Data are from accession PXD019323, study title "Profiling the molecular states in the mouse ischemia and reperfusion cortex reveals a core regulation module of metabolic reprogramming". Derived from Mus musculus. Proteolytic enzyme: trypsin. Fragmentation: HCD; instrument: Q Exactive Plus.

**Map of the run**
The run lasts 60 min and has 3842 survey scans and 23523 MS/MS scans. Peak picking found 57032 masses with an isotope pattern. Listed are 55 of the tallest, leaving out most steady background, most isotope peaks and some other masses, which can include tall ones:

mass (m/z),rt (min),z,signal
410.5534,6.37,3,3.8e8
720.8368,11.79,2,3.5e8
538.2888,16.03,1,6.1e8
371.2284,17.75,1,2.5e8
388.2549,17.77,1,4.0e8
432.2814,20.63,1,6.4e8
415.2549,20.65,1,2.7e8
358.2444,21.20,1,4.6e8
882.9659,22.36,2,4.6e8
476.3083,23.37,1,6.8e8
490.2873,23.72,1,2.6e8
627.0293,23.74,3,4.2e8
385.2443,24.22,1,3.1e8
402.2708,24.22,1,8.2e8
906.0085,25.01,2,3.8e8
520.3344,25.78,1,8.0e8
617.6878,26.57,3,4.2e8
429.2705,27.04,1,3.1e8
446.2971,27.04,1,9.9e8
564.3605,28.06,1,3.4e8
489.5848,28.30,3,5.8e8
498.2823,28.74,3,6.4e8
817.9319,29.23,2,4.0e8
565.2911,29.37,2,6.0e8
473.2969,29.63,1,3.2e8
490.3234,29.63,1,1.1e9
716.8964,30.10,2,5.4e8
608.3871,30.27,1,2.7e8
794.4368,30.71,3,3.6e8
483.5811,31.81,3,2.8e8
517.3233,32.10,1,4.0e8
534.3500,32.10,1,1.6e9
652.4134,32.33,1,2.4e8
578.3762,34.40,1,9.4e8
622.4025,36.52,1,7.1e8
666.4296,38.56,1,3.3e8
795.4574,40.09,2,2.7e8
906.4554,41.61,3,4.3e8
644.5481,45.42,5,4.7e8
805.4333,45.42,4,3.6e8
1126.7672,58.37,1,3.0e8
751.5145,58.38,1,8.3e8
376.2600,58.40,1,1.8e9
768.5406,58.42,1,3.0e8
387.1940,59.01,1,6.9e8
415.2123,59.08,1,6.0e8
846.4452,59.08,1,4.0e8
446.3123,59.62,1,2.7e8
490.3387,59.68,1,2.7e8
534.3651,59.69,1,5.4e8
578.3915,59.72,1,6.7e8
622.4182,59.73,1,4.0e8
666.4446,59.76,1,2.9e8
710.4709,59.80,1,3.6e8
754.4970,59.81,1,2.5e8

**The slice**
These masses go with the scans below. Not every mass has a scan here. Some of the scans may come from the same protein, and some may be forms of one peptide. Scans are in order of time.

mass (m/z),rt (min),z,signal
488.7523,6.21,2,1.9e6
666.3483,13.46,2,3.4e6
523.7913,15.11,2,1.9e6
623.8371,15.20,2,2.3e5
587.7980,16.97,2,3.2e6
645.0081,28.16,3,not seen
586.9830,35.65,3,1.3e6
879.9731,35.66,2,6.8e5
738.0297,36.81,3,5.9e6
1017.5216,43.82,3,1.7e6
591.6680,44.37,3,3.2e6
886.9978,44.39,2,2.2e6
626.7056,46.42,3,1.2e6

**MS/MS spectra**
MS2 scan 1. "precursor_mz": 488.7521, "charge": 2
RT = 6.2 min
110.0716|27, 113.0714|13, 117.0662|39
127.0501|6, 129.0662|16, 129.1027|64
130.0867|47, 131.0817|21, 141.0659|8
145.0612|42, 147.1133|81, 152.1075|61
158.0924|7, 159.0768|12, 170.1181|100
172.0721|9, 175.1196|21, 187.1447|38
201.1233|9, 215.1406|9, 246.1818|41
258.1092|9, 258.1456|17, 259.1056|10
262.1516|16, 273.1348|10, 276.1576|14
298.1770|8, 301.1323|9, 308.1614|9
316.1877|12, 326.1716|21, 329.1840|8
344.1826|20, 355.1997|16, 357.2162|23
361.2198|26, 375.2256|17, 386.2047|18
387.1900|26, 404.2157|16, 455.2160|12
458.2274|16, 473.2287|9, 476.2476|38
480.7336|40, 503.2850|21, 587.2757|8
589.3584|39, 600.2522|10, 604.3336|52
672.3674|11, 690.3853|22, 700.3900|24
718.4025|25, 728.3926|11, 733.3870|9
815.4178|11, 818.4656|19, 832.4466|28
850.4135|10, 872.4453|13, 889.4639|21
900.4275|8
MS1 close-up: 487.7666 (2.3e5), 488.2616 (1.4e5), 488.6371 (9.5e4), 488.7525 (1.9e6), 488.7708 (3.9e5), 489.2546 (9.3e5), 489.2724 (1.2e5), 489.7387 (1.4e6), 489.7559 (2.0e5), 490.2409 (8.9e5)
Fragment matches: 147.1133 y1; 246.1818 y2; 375.2256 y3; 589.3584 y4; 718.4025 y5; 832.4466 y6; 889.4639 y7; 145.0612 b2; 259.1056 b3; 129.1027 y1-18; 130.0867 y1-17; 357.2162 y3-18; 700.3900 y5-18; 815.4178 y6-17; 872.4453 y7-17; 127.0501 b2-18; 117.0662 a2; 455.2160 int EK[hydroxyisobutyryl]E-18; 458.2274 int NEK[hydroxyisobutyryl]; 473.2287 int EK[hydroxyisobutyryl]E
First choice: SGNEK[hydroxyisobutyryl]EVK 90%

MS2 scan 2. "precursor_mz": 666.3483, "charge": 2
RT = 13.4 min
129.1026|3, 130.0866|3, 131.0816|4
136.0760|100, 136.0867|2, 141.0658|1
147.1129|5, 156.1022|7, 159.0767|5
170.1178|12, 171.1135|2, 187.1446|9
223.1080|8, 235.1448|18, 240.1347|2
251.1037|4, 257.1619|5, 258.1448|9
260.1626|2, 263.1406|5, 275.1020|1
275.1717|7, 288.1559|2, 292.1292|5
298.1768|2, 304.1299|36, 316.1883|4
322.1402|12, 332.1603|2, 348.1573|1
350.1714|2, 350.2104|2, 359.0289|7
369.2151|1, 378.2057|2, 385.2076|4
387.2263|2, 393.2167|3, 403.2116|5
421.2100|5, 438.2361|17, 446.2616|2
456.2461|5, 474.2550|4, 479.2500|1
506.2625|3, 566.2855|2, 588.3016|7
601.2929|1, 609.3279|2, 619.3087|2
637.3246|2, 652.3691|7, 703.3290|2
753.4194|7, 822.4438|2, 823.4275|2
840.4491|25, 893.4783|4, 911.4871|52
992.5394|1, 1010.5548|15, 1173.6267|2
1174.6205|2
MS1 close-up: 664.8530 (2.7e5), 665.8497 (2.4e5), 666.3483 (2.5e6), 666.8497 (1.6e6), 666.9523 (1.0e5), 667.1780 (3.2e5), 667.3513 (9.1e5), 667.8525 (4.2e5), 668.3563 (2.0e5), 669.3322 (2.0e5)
Fragment matches: 147.1129 y1; 275.1717 y2; 438.2361 y3; 652.3691 y4; 753.4194 y5; 840.4491 y6; 911.4871 y7; 456.2461 y7^2+; 1010.5548 y8; 1173.6267 y9; 159.0767 b2; 322.1402 b3; 421.2100 b4; 129.1026 y1-18; 130.0866 y1-17; 257.1619 y2-18; 258.1448 y2-17; 822.4438 y6-18; 823.4275 y6-17; 893.4783 y7-18; 992.5394 y8-18; 141.0658 b2-18; 304.1299 b3-18; 131.0816 a2; 393.2167 a4; 171.1135 int VA; 223.1080 int SY-28; 235.1448 int YV-28; 251.1037 int SY; 263.1406 int YV; 292.1292 int YQ; 298.1768 int TK[hydroxyisobutyryl]-18; 316.1883 int TK[hydroxyisobutyryl]; 332.1603 int SYV-18; 350.1714 int SYV; 350.2104 int K[hydroxyisobutyryl]Y-28; 378.2057 int K[hydroxyisobutyryl]Y; 474.2550 int ASTK[hydroxyisobutyryl]; 479.2500 int TK[hydroxyisobutyryl]Y; 506.2625 int K[hydroxyisobutyryl]YQ; 566.2855 int STK[hydroxyisobutyryl]Y; 136.0760 imm(Y); 1174.6205 y9 13C
First choice: ASYVASTK[hydroxyisobutyryl]YQK 90%

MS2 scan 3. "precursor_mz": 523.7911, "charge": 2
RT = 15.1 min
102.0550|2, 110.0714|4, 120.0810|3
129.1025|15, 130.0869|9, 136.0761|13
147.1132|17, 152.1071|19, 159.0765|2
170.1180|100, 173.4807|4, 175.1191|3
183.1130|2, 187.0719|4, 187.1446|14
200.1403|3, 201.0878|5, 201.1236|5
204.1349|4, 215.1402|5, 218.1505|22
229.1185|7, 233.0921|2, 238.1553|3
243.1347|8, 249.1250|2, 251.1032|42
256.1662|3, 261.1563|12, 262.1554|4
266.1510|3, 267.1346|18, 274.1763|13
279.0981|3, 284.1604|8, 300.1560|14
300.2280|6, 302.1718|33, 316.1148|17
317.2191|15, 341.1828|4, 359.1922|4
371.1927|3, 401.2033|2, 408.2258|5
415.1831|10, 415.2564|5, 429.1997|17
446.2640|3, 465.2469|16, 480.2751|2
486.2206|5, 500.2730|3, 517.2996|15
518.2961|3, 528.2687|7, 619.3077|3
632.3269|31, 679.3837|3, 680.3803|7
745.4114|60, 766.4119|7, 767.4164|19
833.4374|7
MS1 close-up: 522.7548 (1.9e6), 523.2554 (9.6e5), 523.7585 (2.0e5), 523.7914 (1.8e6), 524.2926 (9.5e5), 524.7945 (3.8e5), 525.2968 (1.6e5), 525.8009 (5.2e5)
Fragment matches: 147.1132 y1; 218.1505 y2; 317.2191 y3; 446.2640 y4; 517.2996 y5; 632.3269 y6; 745.4114 y7; 480.2751 y8^2+; 302.1718 b2; 415.2564 b3; 129.1025 y1-18; 130.0869 y1-17; 200.1403 y2-18; 201.1236 y2-17; 500.2730 y5-17; 284.1604 b2-18; 274.1763 a2; 300.1560 int LDA; 316.1148 int DAE; 371.1927 int AEVA; 415.1831 int DAEV; 429.1997 int LDAE; 102.0550 imm(E)
First choice: SK[hydroxyisobutyryl]LDAEVAK 90%

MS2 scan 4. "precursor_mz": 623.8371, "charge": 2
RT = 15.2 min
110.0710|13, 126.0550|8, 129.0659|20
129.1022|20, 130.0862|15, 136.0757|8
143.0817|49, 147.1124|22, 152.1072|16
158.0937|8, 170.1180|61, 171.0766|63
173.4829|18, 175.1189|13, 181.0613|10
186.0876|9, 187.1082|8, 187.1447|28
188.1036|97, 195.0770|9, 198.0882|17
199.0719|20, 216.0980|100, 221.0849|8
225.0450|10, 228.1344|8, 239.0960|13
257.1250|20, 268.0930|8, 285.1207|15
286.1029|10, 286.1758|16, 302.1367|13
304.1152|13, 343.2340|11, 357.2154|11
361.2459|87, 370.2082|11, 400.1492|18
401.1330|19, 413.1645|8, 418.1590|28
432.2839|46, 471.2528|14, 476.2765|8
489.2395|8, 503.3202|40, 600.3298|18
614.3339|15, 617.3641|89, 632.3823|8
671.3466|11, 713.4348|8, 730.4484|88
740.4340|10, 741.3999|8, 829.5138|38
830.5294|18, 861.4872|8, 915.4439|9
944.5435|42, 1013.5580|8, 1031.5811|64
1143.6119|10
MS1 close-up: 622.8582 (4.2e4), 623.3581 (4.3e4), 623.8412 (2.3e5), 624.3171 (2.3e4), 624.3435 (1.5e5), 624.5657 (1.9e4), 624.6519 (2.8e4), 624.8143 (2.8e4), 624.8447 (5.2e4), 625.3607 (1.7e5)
Fragment matches: 147.1124 y1; 361.2459 y2; 432.2839 y3; 503.3202 y4; 617.3641 y5; 730.4484 y6; 829.5138 y7; 944.5435 y8; 1031.5811 y9; 216.0980 b2; 418.1590 b4; 129.1022 y1-18; 130.0862 y1-17; 343.2340 y2-18; 357.2154 y6-17^2+; 1013.5580 y9-18; 198.0882 b2-18; 199.0719 b2-17; 285.1207 b3-18; 286.1029 b3-17; 400.1492 b4-18; 401.1330 b4-17; 188.1036 a2; 143.0817 int AA; 158.0937 int NA-28; 186.0876 int NA; 228.1344 int IN; 257.1250 int NAA; 286.1758 int AK[hydroxyisobutyryl]; 302.1367 int SDV; 304.1152 int TSD; 370.2082 int INAA
First choice: NTSDVINAAK[hydroxyisobutyryl]K 90%

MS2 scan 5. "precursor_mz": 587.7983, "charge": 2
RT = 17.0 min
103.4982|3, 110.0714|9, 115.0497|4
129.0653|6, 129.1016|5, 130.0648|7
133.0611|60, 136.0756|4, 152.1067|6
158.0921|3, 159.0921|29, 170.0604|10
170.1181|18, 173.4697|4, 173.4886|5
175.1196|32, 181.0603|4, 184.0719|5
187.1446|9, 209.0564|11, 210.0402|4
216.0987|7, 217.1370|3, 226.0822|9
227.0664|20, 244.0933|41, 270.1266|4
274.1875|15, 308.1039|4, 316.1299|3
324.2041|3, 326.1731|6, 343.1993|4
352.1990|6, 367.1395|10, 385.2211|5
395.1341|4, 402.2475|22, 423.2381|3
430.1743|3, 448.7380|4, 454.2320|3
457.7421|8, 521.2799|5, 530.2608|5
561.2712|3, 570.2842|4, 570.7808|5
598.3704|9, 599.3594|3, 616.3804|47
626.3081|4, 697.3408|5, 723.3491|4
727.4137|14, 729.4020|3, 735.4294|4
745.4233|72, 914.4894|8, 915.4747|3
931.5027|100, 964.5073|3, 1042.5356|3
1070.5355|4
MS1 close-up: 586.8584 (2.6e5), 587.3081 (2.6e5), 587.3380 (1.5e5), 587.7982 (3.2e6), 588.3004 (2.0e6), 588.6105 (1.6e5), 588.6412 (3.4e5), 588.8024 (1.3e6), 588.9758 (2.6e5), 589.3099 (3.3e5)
Fragment matches: 175.1196 y1; 274.1875 y2; 402.2475 y3; 616.3804 y4; 745.4233 y5; 931.5027 y6; 244.0933 b2; 430.1743 b3; 158.0921 y1-17; 385.2211 y3-17; 598.3704 y4-18; 599.3594 y4-17; 727.4137 y5-18; 457.7421 y6-17^2+; 1042.5356 y7-17; 521.2799 y7-18^2+; 226.0822 b2-18; 227.0664 b2-17; 216.0987 a2; 316.1299 int WE; 343.1993 int K[hydroxyisobutyryl]Q; 530.2608 int WEK[hydroxyisobutyryl]; 159.0921 imm(W)
First choice: DQWEK[hydroxyisobutyryl]QVR 90%

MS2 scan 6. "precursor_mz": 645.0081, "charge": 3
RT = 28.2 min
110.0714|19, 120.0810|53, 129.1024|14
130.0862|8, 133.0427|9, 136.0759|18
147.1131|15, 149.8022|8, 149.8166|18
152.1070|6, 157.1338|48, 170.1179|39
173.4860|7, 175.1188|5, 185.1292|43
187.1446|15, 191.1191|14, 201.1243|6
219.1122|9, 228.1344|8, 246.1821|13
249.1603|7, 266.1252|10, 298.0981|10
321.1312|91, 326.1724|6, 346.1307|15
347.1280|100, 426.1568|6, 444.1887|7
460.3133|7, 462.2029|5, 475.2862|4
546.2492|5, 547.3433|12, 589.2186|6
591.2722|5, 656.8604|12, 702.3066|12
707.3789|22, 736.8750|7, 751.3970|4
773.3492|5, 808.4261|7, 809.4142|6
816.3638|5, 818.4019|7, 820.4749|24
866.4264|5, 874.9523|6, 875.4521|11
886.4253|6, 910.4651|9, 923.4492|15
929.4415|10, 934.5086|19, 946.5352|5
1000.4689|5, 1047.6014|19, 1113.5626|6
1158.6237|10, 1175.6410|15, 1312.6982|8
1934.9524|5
Fragment matches: 147.1131 y1; 246.1821 y2; 460.3133 y3; 547.3433 y4; 707.3789 y5; 820.4749 y6; 934.5086 y7; 1047.6014 y8; 1175.6410 y9; 1312.6982 y10; 656.8604 y10^2+; 736.8750 y11^2+; 818.4019 y12^2+; 874.9523 y13^2+; 910.4651 y14^2+; 185.1292 b2; 886.4253 b7; 1113.5626 b9; 129.1024 y1-18; 130.0862 y1-17; 1158.6237 y9-17; 866.4264 y13-17^2+; 157.1338 a2; 426.1568 int C[Carbamidomethyl]HQ; 462.2029 int C[Carbamidomethyl]SK[hydroxyisobutyryl]; 589.2186 int YC[Carbamidomethyl]HQ; 110.0714 imm(H); 133.0427 imm(C(cam)); 136.0759 imm(Y); 875.4521 y13^2+ 13C
First choice: IALYC[Carbamidomethyl]HQLNIC[Carbamidomethyl]SK[hydroxyisobutyryl]VK 90%

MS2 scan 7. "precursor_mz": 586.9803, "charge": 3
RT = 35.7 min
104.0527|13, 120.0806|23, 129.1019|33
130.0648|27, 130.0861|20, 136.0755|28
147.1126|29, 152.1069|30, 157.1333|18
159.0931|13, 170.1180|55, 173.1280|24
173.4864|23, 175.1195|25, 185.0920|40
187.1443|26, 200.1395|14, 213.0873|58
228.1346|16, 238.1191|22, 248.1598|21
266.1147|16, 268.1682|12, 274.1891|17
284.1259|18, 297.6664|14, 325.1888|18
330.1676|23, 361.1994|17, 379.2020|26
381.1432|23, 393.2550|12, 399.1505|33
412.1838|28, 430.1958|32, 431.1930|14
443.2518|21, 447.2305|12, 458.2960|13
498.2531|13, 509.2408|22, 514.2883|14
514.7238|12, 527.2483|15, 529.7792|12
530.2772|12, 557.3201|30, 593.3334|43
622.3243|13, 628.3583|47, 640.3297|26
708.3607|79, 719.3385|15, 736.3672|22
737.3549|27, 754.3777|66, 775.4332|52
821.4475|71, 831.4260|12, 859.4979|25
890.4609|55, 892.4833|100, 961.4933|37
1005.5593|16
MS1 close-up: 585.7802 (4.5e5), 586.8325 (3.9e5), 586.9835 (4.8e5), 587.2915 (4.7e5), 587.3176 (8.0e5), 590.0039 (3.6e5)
Fragment matches: 147.1126 y1; 248.1598 y2; 379.2020 y3; 593.3334 y4; 708.3607 y5; 821.4475 y6; 892.4833 y7; 1005.5593 y8; 430.1958 b4; 527.2483 b5; 640.3297 b6; 754.3777 b7; 129.1019 y1-18; 130.0861 y1-17; 412.1838 b4-18; 509.2408 b5-18; 622.3243 b6-18; 736.3672 b7-18; 737.3549 b7-17; 325.1888 int PLN; 443.2518 int IDK[hydroxyisobutyryl]; 447.2305 int K[hydroxyisobutyryl]MT; 514.2883 int AIDK[hydroxyisobutyryl]; 104.0527 imm(M)
First choice: EKGDPLNIAIDK[hydroxyisobutyryl]MTK 90%

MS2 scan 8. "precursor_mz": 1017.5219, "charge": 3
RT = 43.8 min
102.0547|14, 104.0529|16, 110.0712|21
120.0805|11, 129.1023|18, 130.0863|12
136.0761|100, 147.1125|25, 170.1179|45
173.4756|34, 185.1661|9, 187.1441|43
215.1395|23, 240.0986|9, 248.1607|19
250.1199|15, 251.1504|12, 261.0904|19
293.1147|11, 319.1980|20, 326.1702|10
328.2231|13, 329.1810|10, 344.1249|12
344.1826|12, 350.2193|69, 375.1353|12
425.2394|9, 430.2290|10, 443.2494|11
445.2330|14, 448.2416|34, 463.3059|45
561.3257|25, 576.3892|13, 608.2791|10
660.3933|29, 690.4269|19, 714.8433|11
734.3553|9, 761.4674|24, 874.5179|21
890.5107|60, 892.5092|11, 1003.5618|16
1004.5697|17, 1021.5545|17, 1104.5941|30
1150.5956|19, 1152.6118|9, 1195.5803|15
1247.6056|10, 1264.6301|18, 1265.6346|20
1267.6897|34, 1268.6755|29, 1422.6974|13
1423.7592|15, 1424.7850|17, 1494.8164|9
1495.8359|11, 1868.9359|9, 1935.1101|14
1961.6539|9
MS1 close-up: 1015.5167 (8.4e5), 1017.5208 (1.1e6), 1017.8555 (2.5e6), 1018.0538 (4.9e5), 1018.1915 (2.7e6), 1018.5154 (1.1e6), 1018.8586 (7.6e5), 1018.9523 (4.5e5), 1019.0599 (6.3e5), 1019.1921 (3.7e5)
Fragment matches: 147.1125 y1; 248.1607 y2; 319.1980 y3; 448.2416 y4; 561.3257 y5; 660.3933 y6; 874.5179 y7; 1003.5618 y8; 1267.6897 y10; 1423.7592 y12; 1494.8164 y13; 350.2193 b3; 463.3059 b4; 576.3892 b5; 690.4269 b6; 761.4674 b7; 890.5107 b8; 1021.5545 b9; 1150.5956 b10; 1264.6301 b11; 129.1023 y1-18; 130.0863 y1-17; 430.2290 y4-18; 1247.6056 b11-17; 185.1661 a2; 251.1504 int IH; 261.0904 int EM; 293.1147 int YE; 326.1702 int EK[hydroxyisobutyryl]-18; 344.1826 int EK[hydroxyisobutyryl]; 375.1353 int MEN; 425.2394 int EK[hydroxyisobutyryl]V-18; 443.2494 int EK[hydroxyisobutyryl]V; 445.2330 int TEK[hydroxyisobutyryl]; 102.0547 imm(E); 104.0529 imm(M); 110.0712 imm(H); 136.0761 imm(Y); 1004.5697 y8 13C; 1265.6346 b11 13C
First choice: VIHIINAEMENYEAGVYTEK[hydroxyisobutyryl]VLEATK 90%

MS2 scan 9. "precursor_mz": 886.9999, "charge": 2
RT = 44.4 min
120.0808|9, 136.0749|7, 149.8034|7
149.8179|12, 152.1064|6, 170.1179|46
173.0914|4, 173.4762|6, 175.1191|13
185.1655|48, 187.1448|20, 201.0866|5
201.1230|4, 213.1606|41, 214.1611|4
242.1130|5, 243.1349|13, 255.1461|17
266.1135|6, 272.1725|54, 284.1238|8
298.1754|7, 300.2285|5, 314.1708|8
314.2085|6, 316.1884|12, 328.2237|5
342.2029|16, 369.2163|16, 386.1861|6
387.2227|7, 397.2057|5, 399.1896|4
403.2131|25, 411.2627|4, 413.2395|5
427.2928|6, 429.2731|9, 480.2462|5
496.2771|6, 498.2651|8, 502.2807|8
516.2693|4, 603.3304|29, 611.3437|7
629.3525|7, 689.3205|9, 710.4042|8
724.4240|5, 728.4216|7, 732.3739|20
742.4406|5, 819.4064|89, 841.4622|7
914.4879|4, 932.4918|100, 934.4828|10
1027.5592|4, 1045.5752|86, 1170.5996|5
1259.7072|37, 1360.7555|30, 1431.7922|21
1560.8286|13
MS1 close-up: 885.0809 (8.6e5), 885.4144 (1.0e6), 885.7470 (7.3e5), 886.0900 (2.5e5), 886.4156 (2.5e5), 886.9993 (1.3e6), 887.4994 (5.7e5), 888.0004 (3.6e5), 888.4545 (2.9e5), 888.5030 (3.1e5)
Fragment matches: 175.1191 y1; 272.1725 y2; 403.2131 y3; 502.2807 y4; 603.3304 y5; 732.3739 y6; 819.4064 y7; 932.4918 y8; 1045.5752 y9; 1259.7072 y10; 1360.7555 y11; 1431.7922 y12; 1560.8286 y13; 213.1606 b2; 342.2029 b3; 413.2395 b4; 728.4216 b6; 255.1461 y2-17; 386.1861 y3-17; 914.4879 y8-18; 1027.5592 y9-18; 496.2771 b5-18; 710.4042 b6-18; 185.1655 a2; 314.2085 a3; 173.0914 int AT; 201.0866 int EA; 201.1230 int LS; 243.1349 int LE; 298.1754 int TK[hydroxyisobutyryl]-18; 300.2285 int K[hydroxyisobutyryl]L-28; 314.1708 int LEA; 316.1884 int TK[hydroxyisobutyryl]; 328.2237 int K[hydroxyisobutyryl]L; 369.2163 int ATK[hydroxyisobutyryl]-18; 387.2227 int ATK[hydroxyisobutyryl]; 411.2627 int TK[hydroxyisobutyryl]L-18; 429.2731 int TK[hydroxyisobutyryl]L; 516.2693 int EATK[hydroxyisobutyryl]
First choice: VLEATK[hydroxyisobutyryl]LLSETVMPR 90%

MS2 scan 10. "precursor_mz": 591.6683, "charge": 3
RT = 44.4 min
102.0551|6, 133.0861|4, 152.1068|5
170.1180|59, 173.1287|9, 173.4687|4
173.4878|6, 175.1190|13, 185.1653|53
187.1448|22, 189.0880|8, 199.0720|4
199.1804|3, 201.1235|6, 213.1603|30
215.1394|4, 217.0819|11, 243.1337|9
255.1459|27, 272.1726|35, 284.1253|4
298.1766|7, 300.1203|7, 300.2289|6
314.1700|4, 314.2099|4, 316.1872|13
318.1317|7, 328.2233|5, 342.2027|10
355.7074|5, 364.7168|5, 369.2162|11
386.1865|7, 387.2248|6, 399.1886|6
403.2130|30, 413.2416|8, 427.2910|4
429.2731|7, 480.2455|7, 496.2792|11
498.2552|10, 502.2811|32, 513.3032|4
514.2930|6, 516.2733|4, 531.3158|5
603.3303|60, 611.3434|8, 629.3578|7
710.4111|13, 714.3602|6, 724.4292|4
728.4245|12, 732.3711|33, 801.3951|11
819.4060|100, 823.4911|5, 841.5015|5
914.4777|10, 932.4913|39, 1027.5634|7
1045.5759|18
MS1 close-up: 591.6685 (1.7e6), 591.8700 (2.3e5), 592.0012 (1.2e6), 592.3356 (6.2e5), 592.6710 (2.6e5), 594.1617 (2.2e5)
Same neutral mass as scan 9, at another charge and at about the same time. Shared peaks include scan 9's y2, y3, y4, y5, y6, y7, y8 and y9.
Fragment matches: 175.1190 y1; 272.1726 y2; 403.2130 y3; 502.2811 y4; 603.3303 y5; 732.3711 y6; 819.4060 y7; 932.4913 y8; 1045.5759 y9; 213.1603 b2; 342.2027 b3; 413.2416 b4; 514.2930 b5; 728.4245 b6; 364.7168 b6^2+; 841.5015 b7; 255.1459 y2-17; 386.1865 y3-17; 243.1337 y4-17^2+; 714.3602 y6-18; 801.3951 y7-18; 914.4777 y8-18; 1027.5634 y9-18; 496.2792 b5-18; 710.4111 b6-18; 355.7074 b6-18^2+; 823.4911 b7-18; 185.1653 a2; 314.2099 a3; 173.1287 int LS-28; 189.0880 int SE-28; 199.0720 int SE-18; 201.1235 int LS; 217.0819 int SE; 298.1766 int TK[hydroxyisobutyryl]-18; 300.1203 int SET-18; 300.2289 int K[hydroxyisobutyryl]L-28; 314.1700 int LEA; 316.1872 int TK[hydroxyisobutyryl]; 318.1317 int SET; 328.2233 int K[hydroxyisobutyryl]L; 369.2162 int ATK[hydroxyisobutyryl]-18; 387.2248 int ATK[hydroxyisobutyryl]; 429.2731 int TK[hydroxyisobutyryl]L; 102.0551 imm(E)
First choice: VLEATK[hydroxyisobutyryl]LLSETVMPR 90%

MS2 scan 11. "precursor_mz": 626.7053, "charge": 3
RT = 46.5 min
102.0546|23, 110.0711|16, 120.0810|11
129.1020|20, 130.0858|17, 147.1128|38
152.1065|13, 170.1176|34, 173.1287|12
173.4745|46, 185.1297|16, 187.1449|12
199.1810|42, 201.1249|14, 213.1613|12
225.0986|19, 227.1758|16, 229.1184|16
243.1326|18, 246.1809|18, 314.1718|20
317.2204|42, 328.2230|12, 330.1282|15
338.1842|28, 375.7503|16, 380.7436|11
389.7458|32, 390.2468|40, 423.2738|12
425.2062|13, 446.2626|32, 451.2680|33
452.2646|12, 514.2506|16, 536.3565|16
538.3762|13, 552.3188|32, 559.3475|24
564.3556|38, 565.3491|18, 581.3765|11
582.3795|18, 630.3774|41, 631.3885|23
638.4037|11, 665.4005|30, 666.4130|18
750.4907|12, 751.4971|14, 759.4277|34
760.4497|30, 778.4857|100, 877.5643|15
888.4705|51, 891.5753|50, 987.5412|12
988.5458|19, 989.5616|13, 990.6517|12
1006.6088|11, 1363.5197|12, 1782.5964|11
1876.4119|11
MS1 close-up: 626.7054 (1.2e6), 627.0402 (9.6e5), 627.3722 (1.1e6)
Fragment matches: 147.1128 y1; 246.1809 y2; 317.2204 y3; 446.2626 y4; 559.3475 y5; 630.3774 y6; 759.4277 y7; 888.4705 y8; 987.5412 y9; 227.1758 b2; 451.2680 b4; 564.3556 b5; 778.4857 b6; 389.7458 b6^2+; 891.5753 b7; 990.6517 b8; 129.1020 y1-18; 130.0858 y1-17; 380.7436 b6-18^2+; 199.1810 a2; 423.2738 a4; 536.3565 a5; 750.4907 a6; 173.1287 int LS-28; 185.1297 int AL; 201.1249 int LS; 213.1613 int IV; 225.0986 int SH; 229.1184 int VE; 243.1326 int LE; 314.1718 int EAL; 328.2230 int LK[hydroxyisobutyryl]; 330.1282 int EEA; 338.1842 int LSH; 552.3188 int SHLK[hydroxyisobutyryl]; 102.0546 imm(E); 110.0711 imm(H)
First choice: LLSHLK[hydroxyisobutyryl]IVEEALEAVK 90%

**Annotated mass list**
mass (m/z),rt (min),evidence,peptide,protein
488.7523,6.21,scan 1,SGNEK[hydroxyisobutyryl]EVK,Ctnna2
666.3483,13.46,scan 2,ASYVASTK[hydroxyisobutyryl]YQK,Ctnna2 (or a close relative)
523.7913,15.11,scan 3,SK[hydroxyisobutyryl]LDAEVAK,Ctnna2
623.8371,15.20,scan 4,NTSDVINAAK[hydroxyisobutyryl]K,Ctnna2
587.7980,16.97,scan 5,DQWEK[hydroxyisobutyryl]QVR,Ctnna2
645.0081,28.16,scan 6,IALYC[Carbamidomethyl]HQLNIC[Carbamidomethyl]SK[hydroxyisobutyryl]VK,Ctnna2 (or a close relative)
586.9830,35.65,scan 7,EKGDPLNIAIDK[hydroxyisobutyryl]MTK,Ctnna2
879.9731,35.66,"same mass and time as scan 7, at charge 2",EKGDPLNIAIDK[hydroxyisobutyryl]MTK,Ctnna2
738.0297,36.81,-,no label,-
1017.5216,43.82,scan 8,VIHIINAEMENYEAGVYTEK[hydroxyisobutyryl]VLEATK,Ctnna2
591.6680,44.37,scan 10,VLEATK[hydroxyisobutyryl]LLSETVMPR,Ctnna2
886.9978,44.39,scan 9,VLEATK[hydroxyisobutyryl]LLSETVMPR,Ctnna2
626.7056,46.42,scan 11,LLSHLK[hydroxyisobutyryl]IVEEALEAVK,Ctnna2

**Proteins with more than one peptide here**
- Scans 1, 2, 3, 4, 5, 6, 7, 8, 9, 10 and 11: 10 peptides of Catenin alpha-2 (Ctnna2, Q61301). These scans cover residues 149-164, 357-371, 408-415, 487-494, 550-584, 695-703, 737-747, 782-796 and 882-892 of its 953 residues. 2 of the peptides could also come from a close relative.